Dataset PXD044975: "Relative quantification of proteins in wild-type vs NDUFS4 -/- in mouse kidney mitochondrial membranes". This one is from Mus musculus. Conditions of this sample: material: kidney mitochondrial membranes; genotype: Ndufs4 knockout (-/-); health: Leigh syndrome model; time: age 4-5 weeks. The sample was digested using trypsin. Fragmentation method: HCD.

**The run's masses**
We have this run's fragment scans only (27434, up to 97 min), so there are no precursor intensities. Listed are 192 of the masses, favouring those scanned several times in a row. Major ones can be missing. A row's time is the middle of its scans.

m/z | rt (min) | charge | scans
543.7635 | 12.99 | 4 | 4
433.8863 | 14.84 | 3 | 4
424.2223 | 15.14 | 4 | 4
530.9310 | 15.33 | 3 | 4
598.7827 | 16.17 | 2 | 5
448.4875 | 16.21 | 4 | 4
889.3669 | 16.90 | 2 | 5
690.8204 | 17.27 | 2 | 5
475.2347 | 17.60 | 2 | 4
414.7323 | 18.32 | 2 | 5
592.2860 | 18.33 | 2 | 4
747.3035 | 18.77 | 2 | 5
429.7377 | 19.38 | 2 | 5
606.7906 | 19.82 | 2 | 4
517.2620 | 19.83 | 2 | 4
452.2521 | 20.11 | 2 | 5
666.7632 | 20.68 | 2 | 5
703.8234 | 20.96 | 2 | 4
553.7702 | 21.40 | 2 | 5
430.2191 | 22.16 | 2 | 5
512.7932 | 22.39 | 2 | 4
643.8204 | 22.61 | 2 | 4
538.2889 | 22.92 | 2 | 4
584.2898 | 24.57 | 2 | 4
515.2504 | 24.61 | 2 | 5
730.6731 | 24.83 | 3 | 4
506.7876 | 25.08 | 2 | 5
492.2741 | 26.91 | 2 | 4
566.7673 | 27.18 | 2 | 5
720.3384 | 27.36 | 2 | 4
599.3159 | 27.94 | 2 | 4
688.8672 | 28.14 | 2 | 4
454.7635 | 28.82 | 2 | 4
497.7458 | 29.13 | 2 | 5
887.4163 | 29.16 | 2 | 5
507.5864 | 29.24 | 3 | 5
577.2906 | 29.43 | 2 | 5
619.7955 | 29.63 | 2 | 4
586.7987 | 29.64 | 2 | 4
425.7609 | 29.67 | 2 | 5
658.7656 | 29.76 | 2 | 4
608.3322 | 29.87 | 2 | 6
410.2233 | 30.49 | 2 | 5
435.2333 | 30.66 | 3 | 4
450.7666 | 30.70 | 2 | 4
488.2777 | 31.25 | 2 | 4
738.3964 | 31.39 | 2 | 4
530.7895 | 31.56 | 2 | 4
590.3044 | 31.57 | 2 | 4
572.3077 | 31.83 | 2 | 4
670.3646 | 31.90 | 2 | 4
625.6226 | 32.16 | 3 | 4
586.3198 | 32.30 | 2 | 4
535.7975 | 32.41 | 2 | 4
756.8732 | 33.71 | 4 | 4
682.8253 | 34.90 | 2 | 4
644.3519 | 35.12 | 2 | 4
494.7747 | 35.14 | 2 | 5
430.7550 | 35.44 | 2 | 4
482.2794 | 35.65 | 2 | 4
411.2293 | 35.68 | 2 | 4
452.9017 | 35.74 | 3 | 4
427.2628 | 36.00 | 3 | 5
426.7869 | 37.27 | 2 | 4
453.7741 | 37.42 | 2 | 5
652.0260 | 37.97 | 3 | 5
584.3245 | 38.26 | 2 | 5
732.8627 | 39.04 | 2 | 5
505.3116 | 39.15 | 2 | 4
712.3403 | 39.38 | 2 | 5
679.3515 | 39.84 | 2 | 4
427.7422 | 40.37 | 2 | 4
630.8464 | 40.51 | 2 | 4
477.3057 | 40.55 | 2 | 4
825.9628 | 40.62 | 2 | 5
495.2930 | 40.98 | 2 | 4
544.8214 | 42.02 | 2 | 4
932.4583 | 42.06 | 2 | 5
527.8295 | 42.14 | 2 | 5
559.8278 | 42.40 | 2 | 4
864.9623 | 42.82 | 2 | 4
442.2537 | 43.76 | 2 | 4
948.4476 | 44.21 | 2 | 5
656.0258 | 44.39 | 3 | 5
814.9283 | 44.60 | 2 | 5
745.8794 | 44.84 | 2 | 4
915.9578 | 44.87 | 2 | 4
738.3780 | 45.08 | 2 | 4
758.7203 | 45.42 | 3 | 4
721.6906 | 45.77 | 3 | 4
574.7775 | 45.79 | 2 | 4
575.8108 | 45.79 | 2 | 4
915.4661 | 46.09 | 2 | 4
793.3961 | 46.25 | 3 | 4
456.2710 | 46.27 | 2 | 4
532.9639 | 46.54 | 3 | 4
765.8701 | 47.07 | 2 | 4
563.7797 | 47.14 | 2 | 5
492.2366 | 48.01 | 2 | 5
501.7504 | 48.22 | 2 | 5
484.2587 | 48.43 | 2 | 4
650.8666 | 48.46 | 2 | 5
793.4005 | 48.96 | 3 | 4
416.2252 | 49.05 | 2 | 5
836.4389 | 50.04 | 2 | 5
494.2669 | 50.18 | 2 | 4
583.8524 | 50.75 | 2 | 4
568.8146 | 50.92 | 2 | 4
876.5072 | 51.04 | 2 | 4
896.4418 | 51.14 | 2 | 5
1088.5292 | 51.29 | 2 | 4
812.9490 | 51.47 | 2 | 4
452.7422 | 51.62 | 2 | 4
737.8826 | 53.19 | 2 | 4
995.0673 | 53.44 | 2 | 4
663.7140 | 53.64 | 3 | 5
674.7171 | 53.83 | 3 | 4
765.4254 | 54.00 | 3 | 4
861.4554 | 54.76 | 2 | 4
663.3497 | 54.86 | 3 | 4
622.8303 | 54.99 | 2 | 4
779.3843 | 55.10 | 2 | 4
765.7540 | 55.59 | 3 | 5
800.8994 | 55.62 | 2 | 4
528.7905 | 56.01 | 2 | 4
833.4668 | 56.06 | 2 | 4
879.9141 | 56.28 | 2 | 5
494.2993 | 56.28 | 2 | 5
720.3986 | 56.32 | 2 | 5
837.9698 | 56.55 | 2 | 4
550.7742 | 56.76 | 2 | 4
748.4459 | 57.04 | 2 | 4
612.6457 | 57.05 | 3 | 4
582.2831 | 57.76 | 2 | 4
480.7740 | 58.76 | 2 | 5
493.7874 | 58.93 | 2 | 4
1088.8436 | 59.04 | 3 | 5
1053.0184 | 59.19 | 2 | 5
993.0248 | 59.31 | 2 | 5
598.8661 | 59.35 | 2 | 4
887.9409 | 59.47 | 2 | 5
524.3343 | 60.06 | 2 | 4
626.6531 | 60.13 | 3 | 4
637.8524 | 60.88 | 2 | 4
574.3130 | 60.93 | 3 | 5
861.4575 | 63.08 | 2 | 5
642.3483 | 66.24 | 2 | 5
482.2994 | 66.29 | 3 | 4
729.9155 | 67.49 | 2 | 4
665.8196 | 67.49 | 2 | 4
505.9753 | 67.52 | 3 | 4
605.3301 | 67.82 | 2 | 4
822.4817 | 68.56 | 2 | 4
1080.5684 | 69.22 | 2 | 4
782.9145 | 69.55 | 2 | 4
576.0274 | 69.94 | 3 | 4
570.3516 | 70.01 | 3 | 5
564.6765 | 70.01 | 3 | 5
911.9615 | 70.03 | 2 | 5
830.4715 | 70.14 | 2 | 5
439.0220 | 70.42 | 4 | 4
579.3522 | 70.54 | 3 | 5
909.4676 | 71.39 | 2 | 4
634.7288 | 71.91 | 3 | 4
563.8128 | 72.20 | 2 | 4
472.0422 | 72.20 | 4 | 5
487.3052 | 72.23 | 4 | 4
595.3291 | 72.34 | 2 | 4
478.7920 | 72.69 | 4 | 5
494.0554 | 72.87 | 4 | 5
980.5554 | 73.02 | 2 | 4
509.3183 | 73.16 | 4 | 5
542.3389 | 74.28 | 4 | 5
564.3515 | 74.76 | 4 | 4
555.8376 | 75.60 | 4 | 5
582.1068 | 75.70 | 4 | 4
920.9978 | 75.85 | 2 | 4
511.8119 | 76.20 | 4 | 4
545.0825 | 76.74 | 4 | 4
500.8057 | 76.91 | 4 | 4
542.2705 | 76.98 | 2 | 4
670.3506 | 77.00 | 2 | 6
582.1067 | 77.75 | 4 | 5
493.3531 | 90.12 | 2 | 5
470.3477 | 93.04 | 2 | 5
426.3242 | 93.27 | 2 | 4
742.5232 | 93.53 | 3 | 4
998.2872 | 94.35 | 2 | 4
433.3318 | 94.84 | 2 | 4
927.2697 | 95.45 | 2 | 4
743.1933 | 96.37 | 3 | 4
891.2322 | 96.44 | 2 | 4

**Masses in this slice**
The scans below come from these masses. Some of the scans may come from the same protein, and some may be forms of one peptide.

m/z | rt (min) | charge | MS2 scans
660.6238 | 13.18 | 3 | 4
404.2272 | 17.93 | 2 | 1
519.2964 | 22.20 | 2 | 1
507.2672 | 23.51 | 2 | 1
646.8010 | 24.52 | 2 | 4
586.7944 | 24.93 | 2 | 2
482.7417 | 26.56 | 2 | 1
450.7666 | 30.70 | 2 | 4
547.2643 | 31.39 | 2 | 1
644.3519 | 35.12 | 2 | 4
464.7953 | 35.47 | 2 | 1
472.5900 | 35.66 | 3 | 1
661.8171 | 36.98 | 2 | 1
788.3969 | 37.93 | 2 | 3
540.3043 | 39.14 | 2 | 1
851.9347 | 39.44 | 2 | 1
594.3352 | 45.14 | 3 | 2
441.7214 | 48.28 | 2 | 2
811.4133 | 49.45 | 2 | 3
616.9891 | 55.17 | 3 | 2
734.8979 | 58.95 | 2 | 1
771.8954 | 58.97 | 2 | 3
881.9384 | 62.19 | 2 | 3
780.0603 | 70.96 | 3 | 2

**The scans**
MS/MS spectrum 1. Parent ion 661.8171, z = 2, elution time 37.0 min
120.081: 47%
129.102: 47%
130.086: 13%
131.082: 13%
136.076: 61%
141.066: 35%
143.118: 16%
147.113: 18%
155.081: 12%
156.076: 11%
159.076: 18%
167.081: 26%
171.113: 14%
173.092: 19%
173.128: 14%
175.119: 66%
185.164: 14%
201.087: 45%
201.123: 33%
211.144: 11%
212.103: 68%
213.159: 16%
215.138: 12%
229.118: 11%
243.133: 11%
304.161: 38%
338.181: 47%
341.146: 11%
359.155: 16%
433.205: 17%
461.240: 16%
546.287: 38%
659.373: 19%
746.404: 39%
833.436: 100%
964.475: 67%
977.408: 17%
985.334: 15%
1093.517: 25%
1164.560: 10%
Proposed peptides:
1. GTAEMSSILEER (near certain, 99%)
Protein: ATP synthase F(1) complex subunit alpha, mitochondrial (Atp5f1a, Q03265)
Annotated peaks:
a2 131.082
b2-18 141.066
internal TA-18 155.081
b2 159.076
internal TA 173.092
internal SI-28 173.128
y1 175.119
internal AE 201.087
internal SI 201.123
b3-18 212.103
internal LE-28 215.138
internal LE 243.133
y2 304.161
b4-18 341.146
b4 359.155
y3 433.205
y4 546.287
y5 659.373
y6 746.404
y7 833.436
y8 964.475
y9 1093.517
y10 1164.560

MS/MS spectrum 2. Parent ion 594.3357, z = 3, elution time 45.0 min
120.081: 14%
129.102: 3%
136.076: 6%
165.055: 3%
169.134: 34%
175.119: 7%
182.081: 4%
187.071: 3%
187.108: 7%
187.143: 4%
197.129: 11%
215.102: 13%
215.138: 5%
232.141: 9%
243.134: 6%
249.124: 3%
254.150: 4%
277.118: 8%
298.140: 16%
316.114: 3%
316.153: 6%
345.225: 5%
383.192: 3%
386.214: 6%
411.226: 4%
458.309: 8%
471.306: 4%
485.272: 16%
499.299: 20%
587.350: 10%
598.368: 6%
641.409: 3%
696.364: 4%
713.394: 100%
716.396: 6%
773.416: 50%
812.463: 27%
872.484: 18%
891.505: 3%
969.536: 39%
Proposed peptides:
1. RTGAIVDVPVGEELLGR (near certain, 99%)
Protein: ATP synthase F(1) complex subunit alpha, mitochondrial (Atp5f1a, Q03265)
Annotated peaks:
internal VP-28 169.134
y1 175.119
internal GE 187.071
internal VD-28 187.108
internal VP 197.129
internal VD 215.102
internal EL-28 215.138
y2 232.141
internal EL 243.134
internal PVG 254.150
internal GEE 316.114
y3 345.225
internal PVGE 383.192
b4 386.214
internal VDVP 411.226
y4 458.309
a5 471.306
y9^2 485.272
b5 499.299
y5 587.350
b6 598.368
b7-17 696.364
b7 713.394
y6 716.396
y7 773.416
b8 812.463
y8 872.484
b9-18 891.505
y9 969.536

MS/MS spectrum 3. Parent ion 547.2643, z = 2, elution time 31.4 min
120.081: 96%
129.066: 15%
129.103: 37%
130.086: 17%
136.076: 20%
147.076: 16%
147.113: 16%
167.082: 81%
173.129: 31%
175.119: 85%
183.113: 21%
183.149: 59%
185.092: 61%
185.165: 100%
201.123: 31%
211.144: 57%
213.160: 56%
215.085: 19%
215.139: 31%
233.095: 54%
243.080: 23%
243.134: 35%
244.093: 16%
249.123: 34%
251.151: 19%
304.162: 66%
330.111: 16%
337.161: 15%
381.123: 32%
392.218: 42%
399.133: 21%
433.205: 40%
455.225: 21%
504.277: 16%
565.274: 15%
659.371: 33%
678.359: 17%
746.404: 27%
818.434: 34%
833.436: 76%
Compared with scan 1, the neutral mass is about 229.11 Da lighter. Shared peaks include scan 1's y1, y2, y3, y5, y6 and y7.
Proposed peptides:
1. EMSSILEER (near certain, 99%)
Protein: ATP synthase F(1) complex subunit alpha, mitochondrial (Atp5f1a, Q03265)
Annotated peaks:
y1 175.119
a2 233.095
b2-18 243.080
y2 304.162
b3-18 330.111
y3 433.205
y5 659.371
y6 746.404
y7 833.436

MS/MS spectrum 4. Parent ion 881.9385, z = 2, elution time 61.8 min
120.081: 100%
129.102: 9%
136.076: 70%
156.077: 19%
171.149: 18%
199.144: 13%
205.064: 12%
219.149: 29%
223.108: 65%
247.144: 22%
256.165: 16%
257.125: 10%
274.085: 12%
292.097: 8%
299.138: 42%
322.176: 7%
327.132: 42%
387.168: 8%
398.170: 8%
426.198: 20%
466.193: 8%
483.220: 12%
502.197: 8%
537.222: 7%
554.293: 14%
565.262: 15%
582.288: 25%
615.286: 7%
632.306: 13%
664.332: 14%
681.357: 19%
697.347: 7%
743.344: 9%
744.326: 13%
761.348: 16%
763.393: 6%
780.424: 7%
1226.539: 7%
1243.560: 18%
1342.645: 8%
Proposed peptides:
1. GM(+15.99)SLNLEPDNVGVVVFG (near certain, 99%)
Protein: ATP synthase F(1) complex subunit alpha, mitochondrial (Atp5f1a, Q03265)
Annotated peaks:
imm. F 120.081
internal VV-28 171.149
internal VV 199.144
b2 205.064
internal VF-28 219.149
y2 223.108
internal VF 247.144
internal VGV 256.165
b3-18 274.085
b3 292.097
y3 322.176
internal PDN 327.132
b4-18 387.168
internal PDNV 426.198
internal PDNVG 483.220
b5-17 502.197
internal PDNVGV 582.288
b6-17 615.286
b6 632.306
b7-64 697.347
b7-18 743.344
b7-17 744.326
b7 761.348
b12-17 1226.539
b12 1243.560

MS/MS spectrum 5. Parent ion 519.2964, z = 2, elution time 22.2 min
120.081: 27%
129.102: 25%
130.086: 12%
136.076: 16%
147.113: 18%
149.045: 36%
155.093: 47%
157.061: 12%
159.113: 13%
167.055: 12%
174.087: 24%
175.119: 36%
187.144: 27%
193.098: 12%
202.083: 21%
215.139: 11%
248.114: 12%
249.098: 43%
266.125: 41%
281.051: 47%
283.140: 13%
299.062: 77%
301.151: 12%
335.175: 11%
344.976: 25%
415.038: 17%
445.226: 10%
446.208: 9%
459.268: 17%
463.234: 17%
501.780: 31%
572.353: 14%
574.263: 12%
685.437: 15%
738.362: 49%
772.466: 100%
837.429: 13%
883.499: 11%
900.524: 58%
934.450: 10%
Proposed peptides:
1. HQSLLGNIR (near certain, 99%)
Protein: ATP synthase F(1) complex subunit alpha, mitochondrial (Atp5f1a, Q03265)
Annotated peaks:
y1 175.119
b2-18 248.114
b2-17 249.098
b2 266.125
y4 459.268
y5 572.353
y6 685.437
y7 772.466
y8-17 883.499
y8 900.524

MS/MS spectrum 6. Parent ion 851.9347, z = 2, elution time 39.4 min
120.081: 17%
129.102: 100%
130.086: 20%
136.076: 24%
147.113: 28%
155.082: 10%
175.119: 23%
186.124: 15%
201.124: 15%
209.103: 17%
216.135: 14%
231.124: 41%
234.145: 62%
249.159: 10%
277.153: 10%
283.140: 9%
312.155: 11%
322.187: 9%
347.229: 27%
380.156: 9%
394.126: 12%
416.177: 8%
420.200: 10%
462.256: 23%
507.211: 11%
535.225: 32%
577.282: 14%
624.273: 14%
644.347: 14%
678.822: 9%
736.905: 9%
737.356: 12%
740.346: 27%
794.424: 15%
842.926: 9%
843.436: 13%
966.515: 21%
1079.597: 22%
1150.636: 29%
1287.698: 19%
Proposed peptides:
1. DN(+0.98)GKHALIIYDDLSK (near certain, 99%)
Protein: ATP synthase F(1) complex subunit alpha, mitochondrial (Atp5f1a, Q03265)
Annotated peaks:
y1-18 129.102
y1-17 130.086
imm. Y 136.076
y1 147.113
internal GK 186.124
internal LS 201.124
internal HA 209.103
y2-18 216.135
y2 234.145
internal IY-28 249.159
internal IY 277.153
internal HAL 322.187
y3 347.229
internal YDD 394.126
b4 416.177
y4 462.256
internal IYDD 507.211
b5-18 535.225
y5 577.282
b6 624.273
y11^2 644.347
b12^2 678.822
y13^2 736.905
b7 737.356
y6 740.346
y14^2 794.424
prec-18^2 842.926
y8 966.515
y9 1079.597
y10 1150.636
y11 1287.698

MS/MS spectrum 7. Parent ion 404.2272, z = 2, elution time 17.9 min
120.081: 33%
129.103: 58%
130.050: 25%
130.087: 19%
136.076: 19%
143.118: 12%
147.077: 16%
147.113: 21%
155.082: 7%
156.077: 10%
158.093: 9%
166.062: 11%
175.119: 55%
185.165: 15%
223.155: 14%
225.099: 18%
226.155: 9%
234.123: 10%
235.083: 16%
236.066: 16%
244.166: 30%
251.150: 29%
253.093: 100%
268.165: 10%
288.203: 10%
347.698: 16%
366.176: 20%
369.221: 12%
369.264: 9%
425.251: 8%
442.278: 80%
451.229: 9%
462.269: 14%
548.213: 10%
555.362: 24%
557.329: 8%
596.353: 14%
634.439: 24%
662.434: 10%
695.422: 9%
Proposed peptides:
1. DHLPGLR (near certain, 98%)
Protein: Peroxisomal sarcosine oxidase (Pipox, Q9D826)
Annotated peaks:
internal PG 155.082
y1-17 158.093
y1 175.119
internal HL-28 223.155
a2 225.099
b2-18 235.083
internal HL 251.150
b2 253.093
internal LPG 268.165
y2 288.203
b3 366.176
y4-17 425.251
y4 442.278
y5 555.362

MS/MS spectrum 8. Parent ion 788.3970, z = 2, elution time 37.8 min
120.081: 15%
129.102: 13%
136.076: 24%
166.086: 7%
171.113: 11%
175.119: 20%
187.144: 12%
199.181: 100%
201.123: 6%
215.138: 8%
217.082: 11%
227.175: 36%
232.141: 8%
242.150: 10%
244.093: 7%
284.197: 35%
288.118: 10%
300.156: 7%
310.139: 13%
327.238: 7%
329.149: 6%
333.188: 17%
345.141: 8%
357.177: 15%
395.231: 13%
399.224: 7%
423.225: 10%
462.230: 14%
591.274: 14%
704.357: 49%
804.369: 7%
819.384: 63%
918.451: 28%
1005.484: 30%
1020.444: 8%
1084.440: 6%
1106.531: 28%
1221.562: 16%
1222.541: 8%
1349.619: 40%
Proposed peptides:
1. ILGADTSVDLEETGR (near certain, 99%)
Protein: ATP synthase F(1) complex subunit alpha, mitochondrial (Atp5f1a, Q03265)
Annotated peaks:
internal LG 171.113
y1 175.119
a2 199.181
internal DT 217.082
b2 227.175
y2 232.141
internal LGA 242.150
internal GAD 244.093
b3 284.197
internal ADT 288.118
y3 333.188
internal GADT 345.141
internal LGAD 357.177
y4 462.230
y5 591.274
y6 704.357
y7 819.384
y8 918.451
y9 1005.484
y10 1106.531
y11 1221.562
y13 1349.619

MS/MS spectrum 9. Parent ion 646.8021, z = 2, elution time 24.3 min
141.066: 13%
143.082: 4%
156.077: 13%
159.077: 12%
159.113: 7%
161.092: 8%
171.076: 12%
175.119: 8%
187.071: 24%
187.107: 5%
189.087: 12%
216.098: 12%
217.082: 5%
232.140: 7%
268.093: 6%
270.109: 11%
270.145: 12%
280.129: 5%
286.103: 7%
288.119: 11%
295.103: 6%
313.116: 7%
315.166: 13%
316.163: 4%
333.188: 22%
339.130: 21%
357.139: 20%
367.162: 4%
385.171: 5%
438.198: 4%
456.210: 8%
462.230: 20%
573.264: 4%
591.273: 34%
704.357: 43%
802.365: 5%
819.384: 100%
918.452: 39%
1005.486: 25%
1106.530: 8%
Compared with scan 8, the neutral mass is about 283.19 Da lighter. Recurring here: scan 8's y3, y4, y5, y6, y7, y8, y9 and y10.
Proposed peptides:
1. ADTSVDLEETGR (near certain, 99%)
Protein: ATP synthase F(1) complex subunit alpha, mitochondrial (Atp5f1a, Q03265)
Annotated peaks:
a2 159.077
internal SV-28 159.113
internal TS-28 161.092
internal TS-18 171.076
y1 175.119
b2 187.071
internal SV 187.107
internal TS 189.087
internal DT 217.082
y2 232.140
b3-18 270.109
b3 288.119
y3-17 316.163
y3 333.188
b4-18 357.139
b5-18 456.210
y4 462.230
y5-18 573.264
y5 591.273
y6 704.357
y7-17 802.365
y7 819.384
y8 918.452
y9 1005.486
y10 1106.530

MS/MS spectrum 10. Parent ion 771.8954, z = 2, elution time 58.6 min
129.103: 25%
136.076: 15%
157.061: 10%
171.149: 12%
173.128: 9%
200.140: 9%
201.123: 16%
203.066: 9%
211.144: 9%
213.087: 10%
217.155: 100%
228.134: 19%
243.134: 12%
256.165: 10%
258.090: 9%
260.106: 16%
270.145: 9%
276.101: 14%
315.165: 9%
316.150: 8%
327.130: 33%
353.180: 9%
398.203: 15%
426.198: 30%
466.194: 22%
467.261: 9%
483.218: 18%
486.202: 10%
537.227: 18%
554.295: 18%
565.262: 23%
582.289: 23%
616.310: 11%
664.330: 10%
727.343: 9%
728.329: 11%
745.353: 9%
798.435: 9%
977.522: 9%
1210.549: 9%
Proposed peptides:
1. GMSLNLEPDNVGVVV (very likely, 90%)
Protein: ATP synthase F(1) complex subunit alpha, mitochondrial (Atp5f1a, Q03265)
Annotated peaks:
y2 217.155
internal VGV 256.165
b3-18 258.090
b3 276.101
internal SLN 315.165
internal PDN 327.130
internal PDNV 426.198
internal PDNVG 483.218
b5-17 486.202
internal PDNVGV 582.289
b6 616.310
b7-18 727.343
b7-17 728.329
b7 745.353
y8 798.435
b12-17 1210.549

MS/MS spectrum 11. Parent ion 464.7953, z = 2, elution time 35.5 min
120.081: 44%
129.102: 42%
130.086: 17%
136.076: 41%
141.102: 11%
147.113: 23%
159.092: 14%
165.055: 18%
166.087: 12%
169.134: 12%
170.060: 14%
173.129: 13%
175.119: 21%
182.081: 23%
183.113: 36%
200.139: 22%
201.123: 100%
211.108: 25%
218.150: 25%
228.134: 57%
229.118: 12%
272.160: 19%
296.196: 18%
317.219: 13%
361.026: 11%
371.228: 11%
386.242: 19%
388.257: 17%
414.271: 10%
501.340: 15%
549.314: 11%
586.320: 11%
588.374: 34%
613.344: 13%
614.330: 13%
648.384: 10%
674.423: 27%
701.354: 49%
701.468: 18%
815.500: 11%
Proposed peptides:
1. LNISLAVAK (near certain, 99%)
Protein: Na(+)/H(+) exchange regulatory cofactor NHE-RF1 (Nherf1, P70441)
Annotated peaks:
y1-18 129.102
y1-17 130.086
y1 147.113
a2 200.139
y2-17 201.123
b2-17 211.108
y2 218.150
b2 228.134
internal SLA 272.160
y3 317.219
y4-17 371.228
y4 388.257
y5 501.340
y6 588.374
y8 815.500

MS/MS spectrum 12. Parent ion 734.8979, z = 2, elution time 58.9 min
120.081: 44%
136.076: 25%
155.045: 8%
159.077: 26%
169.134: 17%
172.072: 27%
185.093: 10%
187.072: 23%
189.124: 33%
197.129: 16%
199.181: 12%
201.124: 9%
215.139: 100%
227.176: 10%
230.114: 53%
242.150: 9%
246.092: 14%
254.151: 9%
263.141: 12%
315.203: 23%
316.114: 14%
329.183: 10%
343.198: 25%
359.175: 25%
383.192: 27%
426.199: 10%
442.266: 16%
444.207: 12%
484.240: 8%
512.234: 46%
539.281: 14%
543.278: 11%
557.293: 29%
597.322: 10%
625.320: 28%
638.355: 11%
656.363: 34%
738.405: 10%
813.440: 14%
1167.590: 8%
Proposed peptides:
1. TGAIVDVPVGEELLG (near certain, 99%)
Protein: ATP synthase F(1) complex subunit alpha, mitochondrial (Atp5f1a, Q03265)
Annotated peaks:
b2 159.077
y2 189.124
b3 230.114
internal GAI 242.150
internal PVG 254.151
a4 315.203
internal GEE 316.114
b4 343.198
internal PVGE 383.192
b5 442.266
internal PVGEE 512.234
b6-18 539.281
b6 557.293
internal PVGEEL 625.320
b7-18 638.355
b7 656.363
y8 813.440
b12 1167.590

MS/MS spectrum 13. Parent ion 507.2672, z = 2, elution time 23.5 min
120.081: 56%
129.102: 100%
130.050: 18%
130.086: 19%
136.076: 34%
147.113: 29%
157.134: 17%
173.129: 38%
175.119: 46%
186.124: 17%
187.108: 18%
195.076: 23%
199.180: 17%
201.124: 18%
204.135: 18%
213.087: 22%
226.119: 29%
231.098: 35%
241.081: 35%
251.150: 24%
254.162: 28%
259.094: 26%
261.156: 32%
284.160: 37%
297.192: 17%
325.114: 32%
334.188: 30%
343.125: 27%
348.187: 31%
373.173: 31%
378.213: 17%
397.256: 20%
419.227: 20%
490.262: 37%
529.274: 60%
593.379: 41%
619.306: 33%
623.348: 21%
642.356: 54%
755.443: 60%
Proposed peptides:
1. EELLRPQE (near certain, 98%)
Protein: Na(+)/H(+) exchange regulatory cofactor NHE-RF1 (Nherf1, P70441)
Annotated peaks:
y1-18 130.050
a2 231.098
b2-18 241.081
b2 259.094
y3 373.173
y4 529.274
b5-18 623.348
y5 642.356
y6 755.443

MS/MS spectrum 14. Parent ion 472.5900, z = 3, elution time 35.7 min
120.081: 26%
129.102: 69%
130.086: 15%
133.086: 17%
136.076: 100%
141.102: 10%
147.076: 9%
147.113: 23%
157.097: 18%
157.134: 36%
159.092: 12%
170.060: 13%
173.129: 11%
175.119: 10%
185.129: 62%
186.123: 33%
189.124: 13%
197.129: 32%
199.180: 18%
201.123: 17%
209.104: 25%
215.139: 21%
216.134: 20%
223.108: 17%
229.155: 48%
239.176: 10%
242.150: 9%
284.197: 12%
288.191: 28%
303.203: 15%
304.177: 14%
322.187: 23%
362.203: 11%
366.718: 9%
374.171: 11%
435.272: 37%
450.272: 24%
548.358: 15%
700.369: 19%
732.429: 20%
Proposed peptides:
1. HALIIYDDLSKQ (near certain, 99%)
Protein: ATP synthase F(1) complex subunit alpha, mitochondrial (Atp5f1a, Q03265)
Annotated peaks:
imm. Y 136.076
y1 147.076
b2 209.104
b3-18 304.177
b3 322.187
y3 362.203
b4 435.272
b5 548.358

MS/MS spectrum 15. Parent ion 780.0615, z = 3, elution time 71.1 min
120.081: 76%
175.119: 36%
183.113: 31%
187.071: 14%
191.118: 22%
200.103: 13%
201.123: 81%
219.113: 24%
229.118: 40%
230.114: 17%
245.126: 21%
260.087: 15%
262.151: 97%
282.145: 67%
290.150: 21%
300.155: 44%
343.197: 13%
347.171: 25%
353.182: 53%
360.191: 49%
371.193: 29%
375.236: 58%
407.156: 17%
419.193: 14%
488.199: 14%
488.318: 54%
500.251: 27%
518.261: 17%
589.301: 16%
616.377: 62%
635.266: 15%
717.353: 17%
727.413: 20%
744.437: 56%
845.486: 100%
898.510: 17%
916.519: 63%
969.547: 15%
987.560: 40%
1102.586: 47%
Proposed peptides:
1. EVAAFAQFGSDLDAATQQLLSR (near certain, 99%)
Protein: ATP synthase F(1) complex subunit alpha, mitochondrial (Atp5f1a, Q03265)
Annotated peaks:
imm. F 120.081
y1 175.119
internal DA 187.071
internal AF-28 191.118
internal AQ 200.103
a2 201.123
internal AF 219.113
b2 229.118
internal TQ 230.114
y2-17 245.126
internal GSD 260.087
y2 262.151
b3-18 282.145
internal AAF 290.150
b3 300.155
a4 343.197
internal FAQ 347.171
b4-18 353.182
b4 371.193
y3 375.236
internal FGSD 407.156
y4 488.318
b5-18 500.251
b5 518.261
b6 589.301
y5 616.377
b7 717.353
y6-17 727.413
y6 744.437
y7 845.486
y8-18 898.510
y8 916.519
y9-18 969.547
y9 987.560
y10 1102.586

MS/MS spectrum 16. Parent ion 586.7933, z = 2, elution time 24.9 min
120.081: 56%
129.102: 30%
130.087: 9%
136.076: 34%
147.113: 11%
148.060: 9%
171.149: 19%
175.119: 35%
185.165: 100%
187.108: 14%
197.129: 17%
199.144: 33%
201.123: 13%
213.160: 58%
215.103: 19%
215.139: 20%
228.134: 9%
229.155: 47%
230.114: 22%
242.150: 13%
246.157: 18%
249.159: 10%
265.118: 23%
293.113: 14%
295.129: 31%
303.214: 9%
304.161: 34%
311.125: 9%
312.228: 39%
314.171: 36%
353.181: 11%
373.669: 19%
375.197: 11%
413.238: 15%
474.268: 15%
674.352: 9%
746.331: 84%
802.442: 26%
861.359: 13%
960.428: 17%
Proposed peptides:
1. LVVDPETDER (near certain, 99%)
Protein: Na(+)/H(+) exchange regulatory cofactor NHE-RF1 (Nherf1, P70441)
Annotated peaks:
y1 175.119
a2 185.165
b2 213.160
y2 304.161
b3 312.228
internal VVD 314.171
y6^2 373.669
y6 746.331
y7 861.359
y8 960.428

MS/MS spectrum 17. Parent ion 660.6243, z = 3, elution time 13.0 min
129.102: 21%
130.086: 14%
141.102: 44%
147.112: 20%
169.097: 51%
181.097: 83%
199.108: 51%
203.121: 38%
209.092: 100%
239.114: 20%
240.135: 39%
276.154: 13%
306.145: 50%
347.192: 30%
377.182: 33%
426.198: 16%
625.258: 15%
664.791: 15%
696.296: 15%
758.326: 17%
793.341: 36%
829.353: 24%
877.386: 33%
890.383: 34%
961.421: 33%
Proposed peptides:
1. EPPAAADTHEAGDQNEAEK (very likely, 90%)
Protein: Na(+)/H(+) exchange regulatory cofactor NHE-RF1 (Nherf1, P70441)
Annotated peaks:
y1-18 129.102
y1-17 130.086
internal PA-28 141.102
y1 147.112
internal PA 169.097
a2 199.108
b2-18 209.092
internal TH 239.114
internal PAA 240.135
y2 276.154
b3-18 306.145
y3 347.192
b4-18 377.182
internal PAAAD 426.198
y12^2 664.791
y15^2 793.341
y17^2 877.386
y9 961.421

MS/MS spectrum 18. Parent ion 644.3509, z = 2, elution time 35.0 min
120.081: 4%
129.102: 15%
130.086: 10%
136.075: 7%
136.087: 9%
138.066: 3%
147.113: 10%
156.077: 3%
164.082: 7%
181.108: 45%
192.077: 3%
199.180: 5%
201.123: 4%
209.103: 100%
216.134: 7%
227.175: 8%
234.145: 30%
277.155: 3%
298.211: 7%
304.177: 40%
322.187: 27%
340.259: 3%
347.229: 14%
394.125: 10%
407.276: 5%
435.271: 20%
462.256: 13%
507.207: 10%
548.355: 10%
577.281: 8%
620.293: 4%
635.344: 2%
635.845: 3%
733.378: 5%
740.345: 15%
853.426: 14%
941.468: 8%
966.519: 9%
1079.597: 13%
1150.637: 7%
Compared with scan 14, the neutral mass is about 128.06 Da lighter. Shared peaks include scan 14's b2, b3, b4 and b5. Moved by the same mass: scan 14's y3 to 234.145 (y2 here).
Proposed peptides:
1. HALIIYDDLSK (near certain, 99%)
Protein: ATP synthase F(1) complex subunit alpha, mitochondrial (Atp5f1a, Q03265)
Annotated peaks:
y1-18 129.102
y1-17 130.086
imm. Y 136.075
y1 147.113
a2 181.108
internal LI-28 199.180
internal LS 201.123
b2 209.103
y2-18 216.134
internal LI 227.175
y2 234.145
internal IY 277.155
internal ALI 298.211
b3-18 304.177
b3 322.187
internal LII 340.259
y3 347.229
internal YDD 394.125
a4 407.276
b4 435.271
y4 462.256
internal IYDD 507.207
b5 548.355
y5 577.281
prec-18^2 635.344
prec-18^2 M+1 635.845
y6 740.345
y7 853.426
b8 941.468
y8 966.519
y9 1079.597
y10 1150.637

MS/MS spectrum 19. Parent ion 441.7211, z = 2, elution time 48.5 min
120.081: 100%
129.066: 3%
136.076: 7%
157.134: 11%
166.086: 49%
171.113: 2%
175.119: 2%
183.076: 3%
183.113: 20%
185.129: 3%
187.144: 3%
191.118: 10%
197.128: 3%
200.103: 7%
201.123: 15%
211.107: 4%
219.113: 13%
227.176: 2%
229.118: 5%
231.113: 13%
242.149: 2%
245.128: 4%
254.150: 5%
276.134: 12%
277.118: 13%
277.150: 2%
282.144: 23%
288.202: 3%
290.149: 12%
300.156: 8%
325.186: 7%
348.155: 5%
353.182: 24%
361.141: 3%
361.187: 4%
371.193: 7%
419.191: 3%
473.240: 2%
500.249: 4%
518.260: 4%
Against scan 15, this peptide measures about 1455.74 Da lighter. The peaks in common include that scan's b2, b3, b4 and b5.
Proposed peptides:
1. EVAAFAQF (near certain, 99%)
Protein: ATP synthase F(1) complex subunit alpha, mitochondrial (Atp5f1a, Q03265)
Annotated peaks:
imm. F 120.081
y1 166.086
internal VA 171.113
internal AF-28 191.118
internal AQ 200.103
a2 201.123
b2-18 211.107
internal AF 219.113
b2 229.118
internal VAA 242.149
y2-18 276.134
y2-17 277.118
b3-18 282.144
internal AAF 290.149
b3 300.156
y3-17 348.155
b4-18 353.182
internal AAFA 361.187
b4 371.193
b5-18 500.249
b5 518.260

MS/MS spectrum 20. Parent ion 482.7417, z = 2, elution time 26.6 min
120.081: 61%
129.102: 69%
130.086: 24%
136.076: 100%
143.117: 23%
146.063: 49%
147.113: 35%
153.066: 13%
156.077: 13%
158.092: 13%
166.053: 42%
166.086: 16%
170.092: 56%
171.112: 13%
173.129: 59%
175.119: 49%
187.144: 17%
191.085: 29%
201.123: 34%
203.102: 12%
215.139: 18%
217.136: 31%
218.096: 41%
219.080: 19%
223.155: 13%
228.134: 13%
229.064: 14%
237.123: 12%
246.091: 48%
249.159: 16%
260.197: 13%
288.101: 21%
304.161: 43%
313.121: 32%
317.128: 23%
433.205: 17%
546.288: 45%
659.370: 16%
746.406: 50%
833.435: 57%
Relative to scan 3, the neutral mass is about 129.05 Da lighter. Shared peaks include scan 3's y1, y2, y3, y5, y6 and y7.
Proposed peptides:
1. MSSILEER (near certain, 99%)
Protein: ATP synthase F(1) complex subunit alpha, mitochondrial (Atp5f1a, Q03265)
Annotated peaks:
y1-17 158.092
y1 175.119
a2 191.085
b2 219.080
b3-18 288.101
y2 304.161
y3 433.205
y4 546.288
y5 659.370
y6 746.406
y7 833.435

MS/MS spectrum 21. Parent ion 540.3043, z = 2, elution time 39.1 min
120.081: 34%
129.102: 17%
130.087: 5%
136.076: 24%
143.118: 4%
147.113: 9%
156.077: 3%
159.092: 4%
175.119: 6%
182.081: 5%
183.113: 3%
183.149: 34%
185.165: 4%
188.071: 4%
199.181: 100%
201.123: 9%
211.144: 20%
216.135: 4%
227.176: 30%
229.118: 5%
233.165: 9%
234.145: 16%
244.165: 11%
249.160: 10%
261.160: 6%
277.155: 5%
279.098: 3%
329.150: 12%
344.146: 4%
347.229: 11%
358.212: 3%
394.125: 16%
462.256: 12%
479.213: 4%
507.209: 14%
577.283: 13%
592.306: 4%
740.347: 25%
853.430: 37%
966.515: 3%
Relative to scan 18, the neutral mass is about 208.09 Da lighter. The peaks in common include that scan's y1, y2, y3, y4, y5, y6, y7 and y8. Moved by the same mass: that scan's b4 to 227.176 (b2 here).
Proposed peptides:
1. LIIYDDLSK (near certain, 99%)
Protein: ATP synthase F(1) complex subunit alpha, mitochondrial (Atp5f1a, Q03265)
Annotated peaks:
y1-18 129.102
y1-17 130.087
imm. Y 136.076
y1 147.113
internal LS-18 183.113
a2 199.181
internal LS 201.123
y2-18 216.135
b2 227.176
internal DL 229.118
y2 234.145
internal IY-28 249.160
internal IY 277.155
internal YD 279.098
internal DDL 344.146
y3 347.229
internal YDD 394.125
y4 462.256
internal IYDD 507.209
y5 577.283
y6 740.347
y7 853.430
y8 966.515

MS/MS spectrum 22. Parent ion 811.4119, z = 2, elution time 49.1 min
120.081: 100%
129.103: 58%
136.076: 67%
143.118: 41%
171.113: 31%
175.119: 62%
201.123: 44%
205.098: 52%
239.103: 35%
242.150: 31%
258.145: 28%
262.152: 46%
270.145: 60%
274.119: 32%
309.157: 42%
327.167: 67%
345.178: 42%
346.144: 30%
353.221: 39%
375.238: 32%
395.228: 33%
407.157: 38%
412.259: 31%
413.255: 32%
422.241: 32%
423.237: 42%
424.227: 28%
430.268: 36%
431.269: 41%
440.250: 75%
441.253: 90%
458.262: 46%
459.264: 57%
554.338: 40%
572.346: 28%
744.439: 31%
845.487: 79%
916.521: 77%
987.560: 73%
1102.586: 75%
Against scan 15, the neutral mass is about 716.35 Da lighter. Shared peaks include scan 15's y1, y2, y3, y6, y7, y8, y9 and y10.
Proposed peptides:
1. FGSDLDAATQQLLSR (near certain, 99%)
Protein: ATP synthase F(1) complex subunit alpha, mitochondrial (Atp5f1a, Q03265)
Annotated peaks:
imm. F 120.081
y1 175.119
b2 205.098
y2 262.152
b3-18 274.119
y3 375.238
b4 407.157
y6 744.439
y7 845.487
y8 916.521
y9 987.560
y10 1102.586

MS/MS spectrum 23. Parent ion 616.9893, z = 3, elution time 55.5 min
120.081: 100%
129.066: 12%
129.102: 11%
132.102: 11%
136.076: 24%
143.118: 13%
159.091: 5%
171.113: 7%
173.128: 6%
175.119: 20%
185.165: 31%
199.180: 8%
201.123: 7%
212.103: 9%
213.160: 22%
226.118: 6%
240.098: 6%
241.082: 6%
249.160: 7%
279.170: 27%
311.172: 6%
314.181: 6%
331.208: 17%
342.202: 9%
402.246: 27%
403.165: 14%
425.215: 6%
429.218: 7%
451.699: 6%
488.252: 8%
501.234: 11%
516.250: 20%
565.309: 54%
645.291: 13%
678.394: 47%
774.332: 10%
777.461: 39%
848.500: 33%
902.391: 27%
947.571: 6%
Proposed peptides:
1. SPM(+15.99)AIEEQVAVIYAGVR (near certain, 98%)
Protein: ATP synthase F(1) complex subunit alpha, mitochondrial (Atp5f1a, Q03265)
Annotated peaks:
internal AG 129.066
imm. Y 136.076
internal VA-28 143.118
internal VA 171.113
y1 175.119
internal VI-28 185.165
internal VI 213.160
y3-17 314.181
y3 331.208
y4 402.246
b4 403.165
internal PM(+15.99)AI 429.218
a5 488.252
b5 516.250
y5 565.309
b6 645.291
y6 678.394
b7 774.332
y7 777.461
y8 848.500
b8 902.391
y9 947.571

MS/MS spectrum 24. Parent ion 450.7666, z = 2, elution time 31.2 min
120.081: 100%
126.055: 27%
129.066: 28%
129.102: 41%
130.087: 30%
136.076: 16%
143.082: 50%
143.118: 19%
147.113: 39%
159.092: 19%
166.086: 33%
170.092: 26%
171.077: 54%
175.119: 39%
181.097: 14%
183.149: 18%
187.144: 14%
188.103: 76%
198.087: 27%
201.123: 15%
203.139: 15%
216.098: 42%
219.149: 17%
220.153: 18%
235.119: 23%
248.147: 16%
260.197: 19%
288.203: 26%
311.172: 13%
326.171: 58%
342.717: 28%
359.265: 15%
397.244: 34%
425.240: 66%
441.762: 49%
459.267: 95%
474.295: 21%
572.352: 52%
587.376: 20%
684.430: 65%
Against scan 5, the neutral mass is about 137.06 Da lighter. Recurring here: scan 5's y1, y4 and y5.
Proposed peptides:
1. QSLLGNIR (near certain, 99%)
Protein: ATP synthase F(1) complex subunit alpha, mitochondrial (Atp5f1a, Q03265)
Annotated peaks:
y1 175.119
a2 188.103
b2-18 198.087
b2 216.098
y2 288.203
b3-18 311.172
b4-17 425.240
prec-18^2 441.762
y4 459.267
y5 572.352

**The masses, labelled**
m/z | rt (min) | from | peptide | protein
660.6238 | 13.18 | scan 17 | EPPAAADTHEAGDQNEAEK | Nherf1
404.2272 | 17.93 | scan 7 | DHLPGLR | Pipox
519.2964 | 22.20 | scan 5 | HQSLLGNIR | Atp5f1a
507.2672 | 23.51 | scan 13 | EELLRPQE | Nherf1
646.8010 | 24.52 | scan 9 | ADTSVDLEETGR | Atp5f1a
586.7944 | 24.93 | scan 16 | LVVDPETDER | Nherf1
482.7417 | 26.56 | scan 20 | MSSILEER | Atp5f1a
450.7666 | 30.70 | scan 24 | QSLLGNIR | Atp5f1a
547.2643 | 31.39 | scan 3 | EMSSILEER | Atp5f1a
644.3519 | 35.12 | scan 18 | HALIIYDDLSK | Atp5f1a
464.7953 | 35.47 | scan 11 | LNISLAVAK | Nherf1
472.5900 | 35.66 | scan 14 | HALIIYDDLSKQ | Atp5f1a
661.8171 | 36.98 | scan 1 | GTAEMSSILEER | Atp5f1a
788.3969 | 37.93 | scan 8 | ILGADTSVDLEETGR | Atp5f1a
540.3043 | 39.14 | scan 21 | LIIYDDLSK | Atp5f1a
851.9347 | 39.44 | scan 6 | DN(+0.98)GKHALIIYDDLSK | Atp5f1a
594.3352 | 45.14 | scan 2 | RTGAIVDVPVGEELLGR | Atp5f1a
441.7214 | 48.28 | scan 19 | EVAAFAQF | Atp5f1a
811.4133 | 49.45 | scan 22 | FGSDLDAATQQLLSR | Atp5f1a
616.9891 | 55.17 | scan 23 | SPM(+15.99)AIEEQVAVIYAGVR | Atp5f1a
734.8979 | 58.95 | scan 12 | TGAIVDVPVGEELLG | Atp5f1a
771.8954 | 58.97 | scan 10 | GMSLNLEPDNVGVVV | Atp5f1a
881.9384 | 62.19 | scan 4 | GM(+15.99)SLNLEPDNVGVVVFG | Atp5f1a
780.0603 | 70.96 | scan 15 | EVAAFAQFGSDLDAATQQLLSR | Atp5f1a

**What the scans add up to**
- Scans 1, 2, 3, 4, 5, 6, 8, 9, 10, 12, 14, 15, 18, 19, 20, 21, 22, 23 and 24: 19 peptides of ATP synthase F(1) complex subunit alpha, mitochondrial (Atp5f1a, Q03265). These scans cover residues 47-73, 104-120, 133-149, 302-317, 442-463, 477-493 and 519-527 of its 553 residues.
- Scans 11, 13, 16 and 17: 4 peptides of Na(+)/H(+) exchange regulatory cofactor NHE-RF1 (Nherf1, P70441). These scans cover residues 89-98, 108-115, 121-139 and 320-328 of its 355 residues.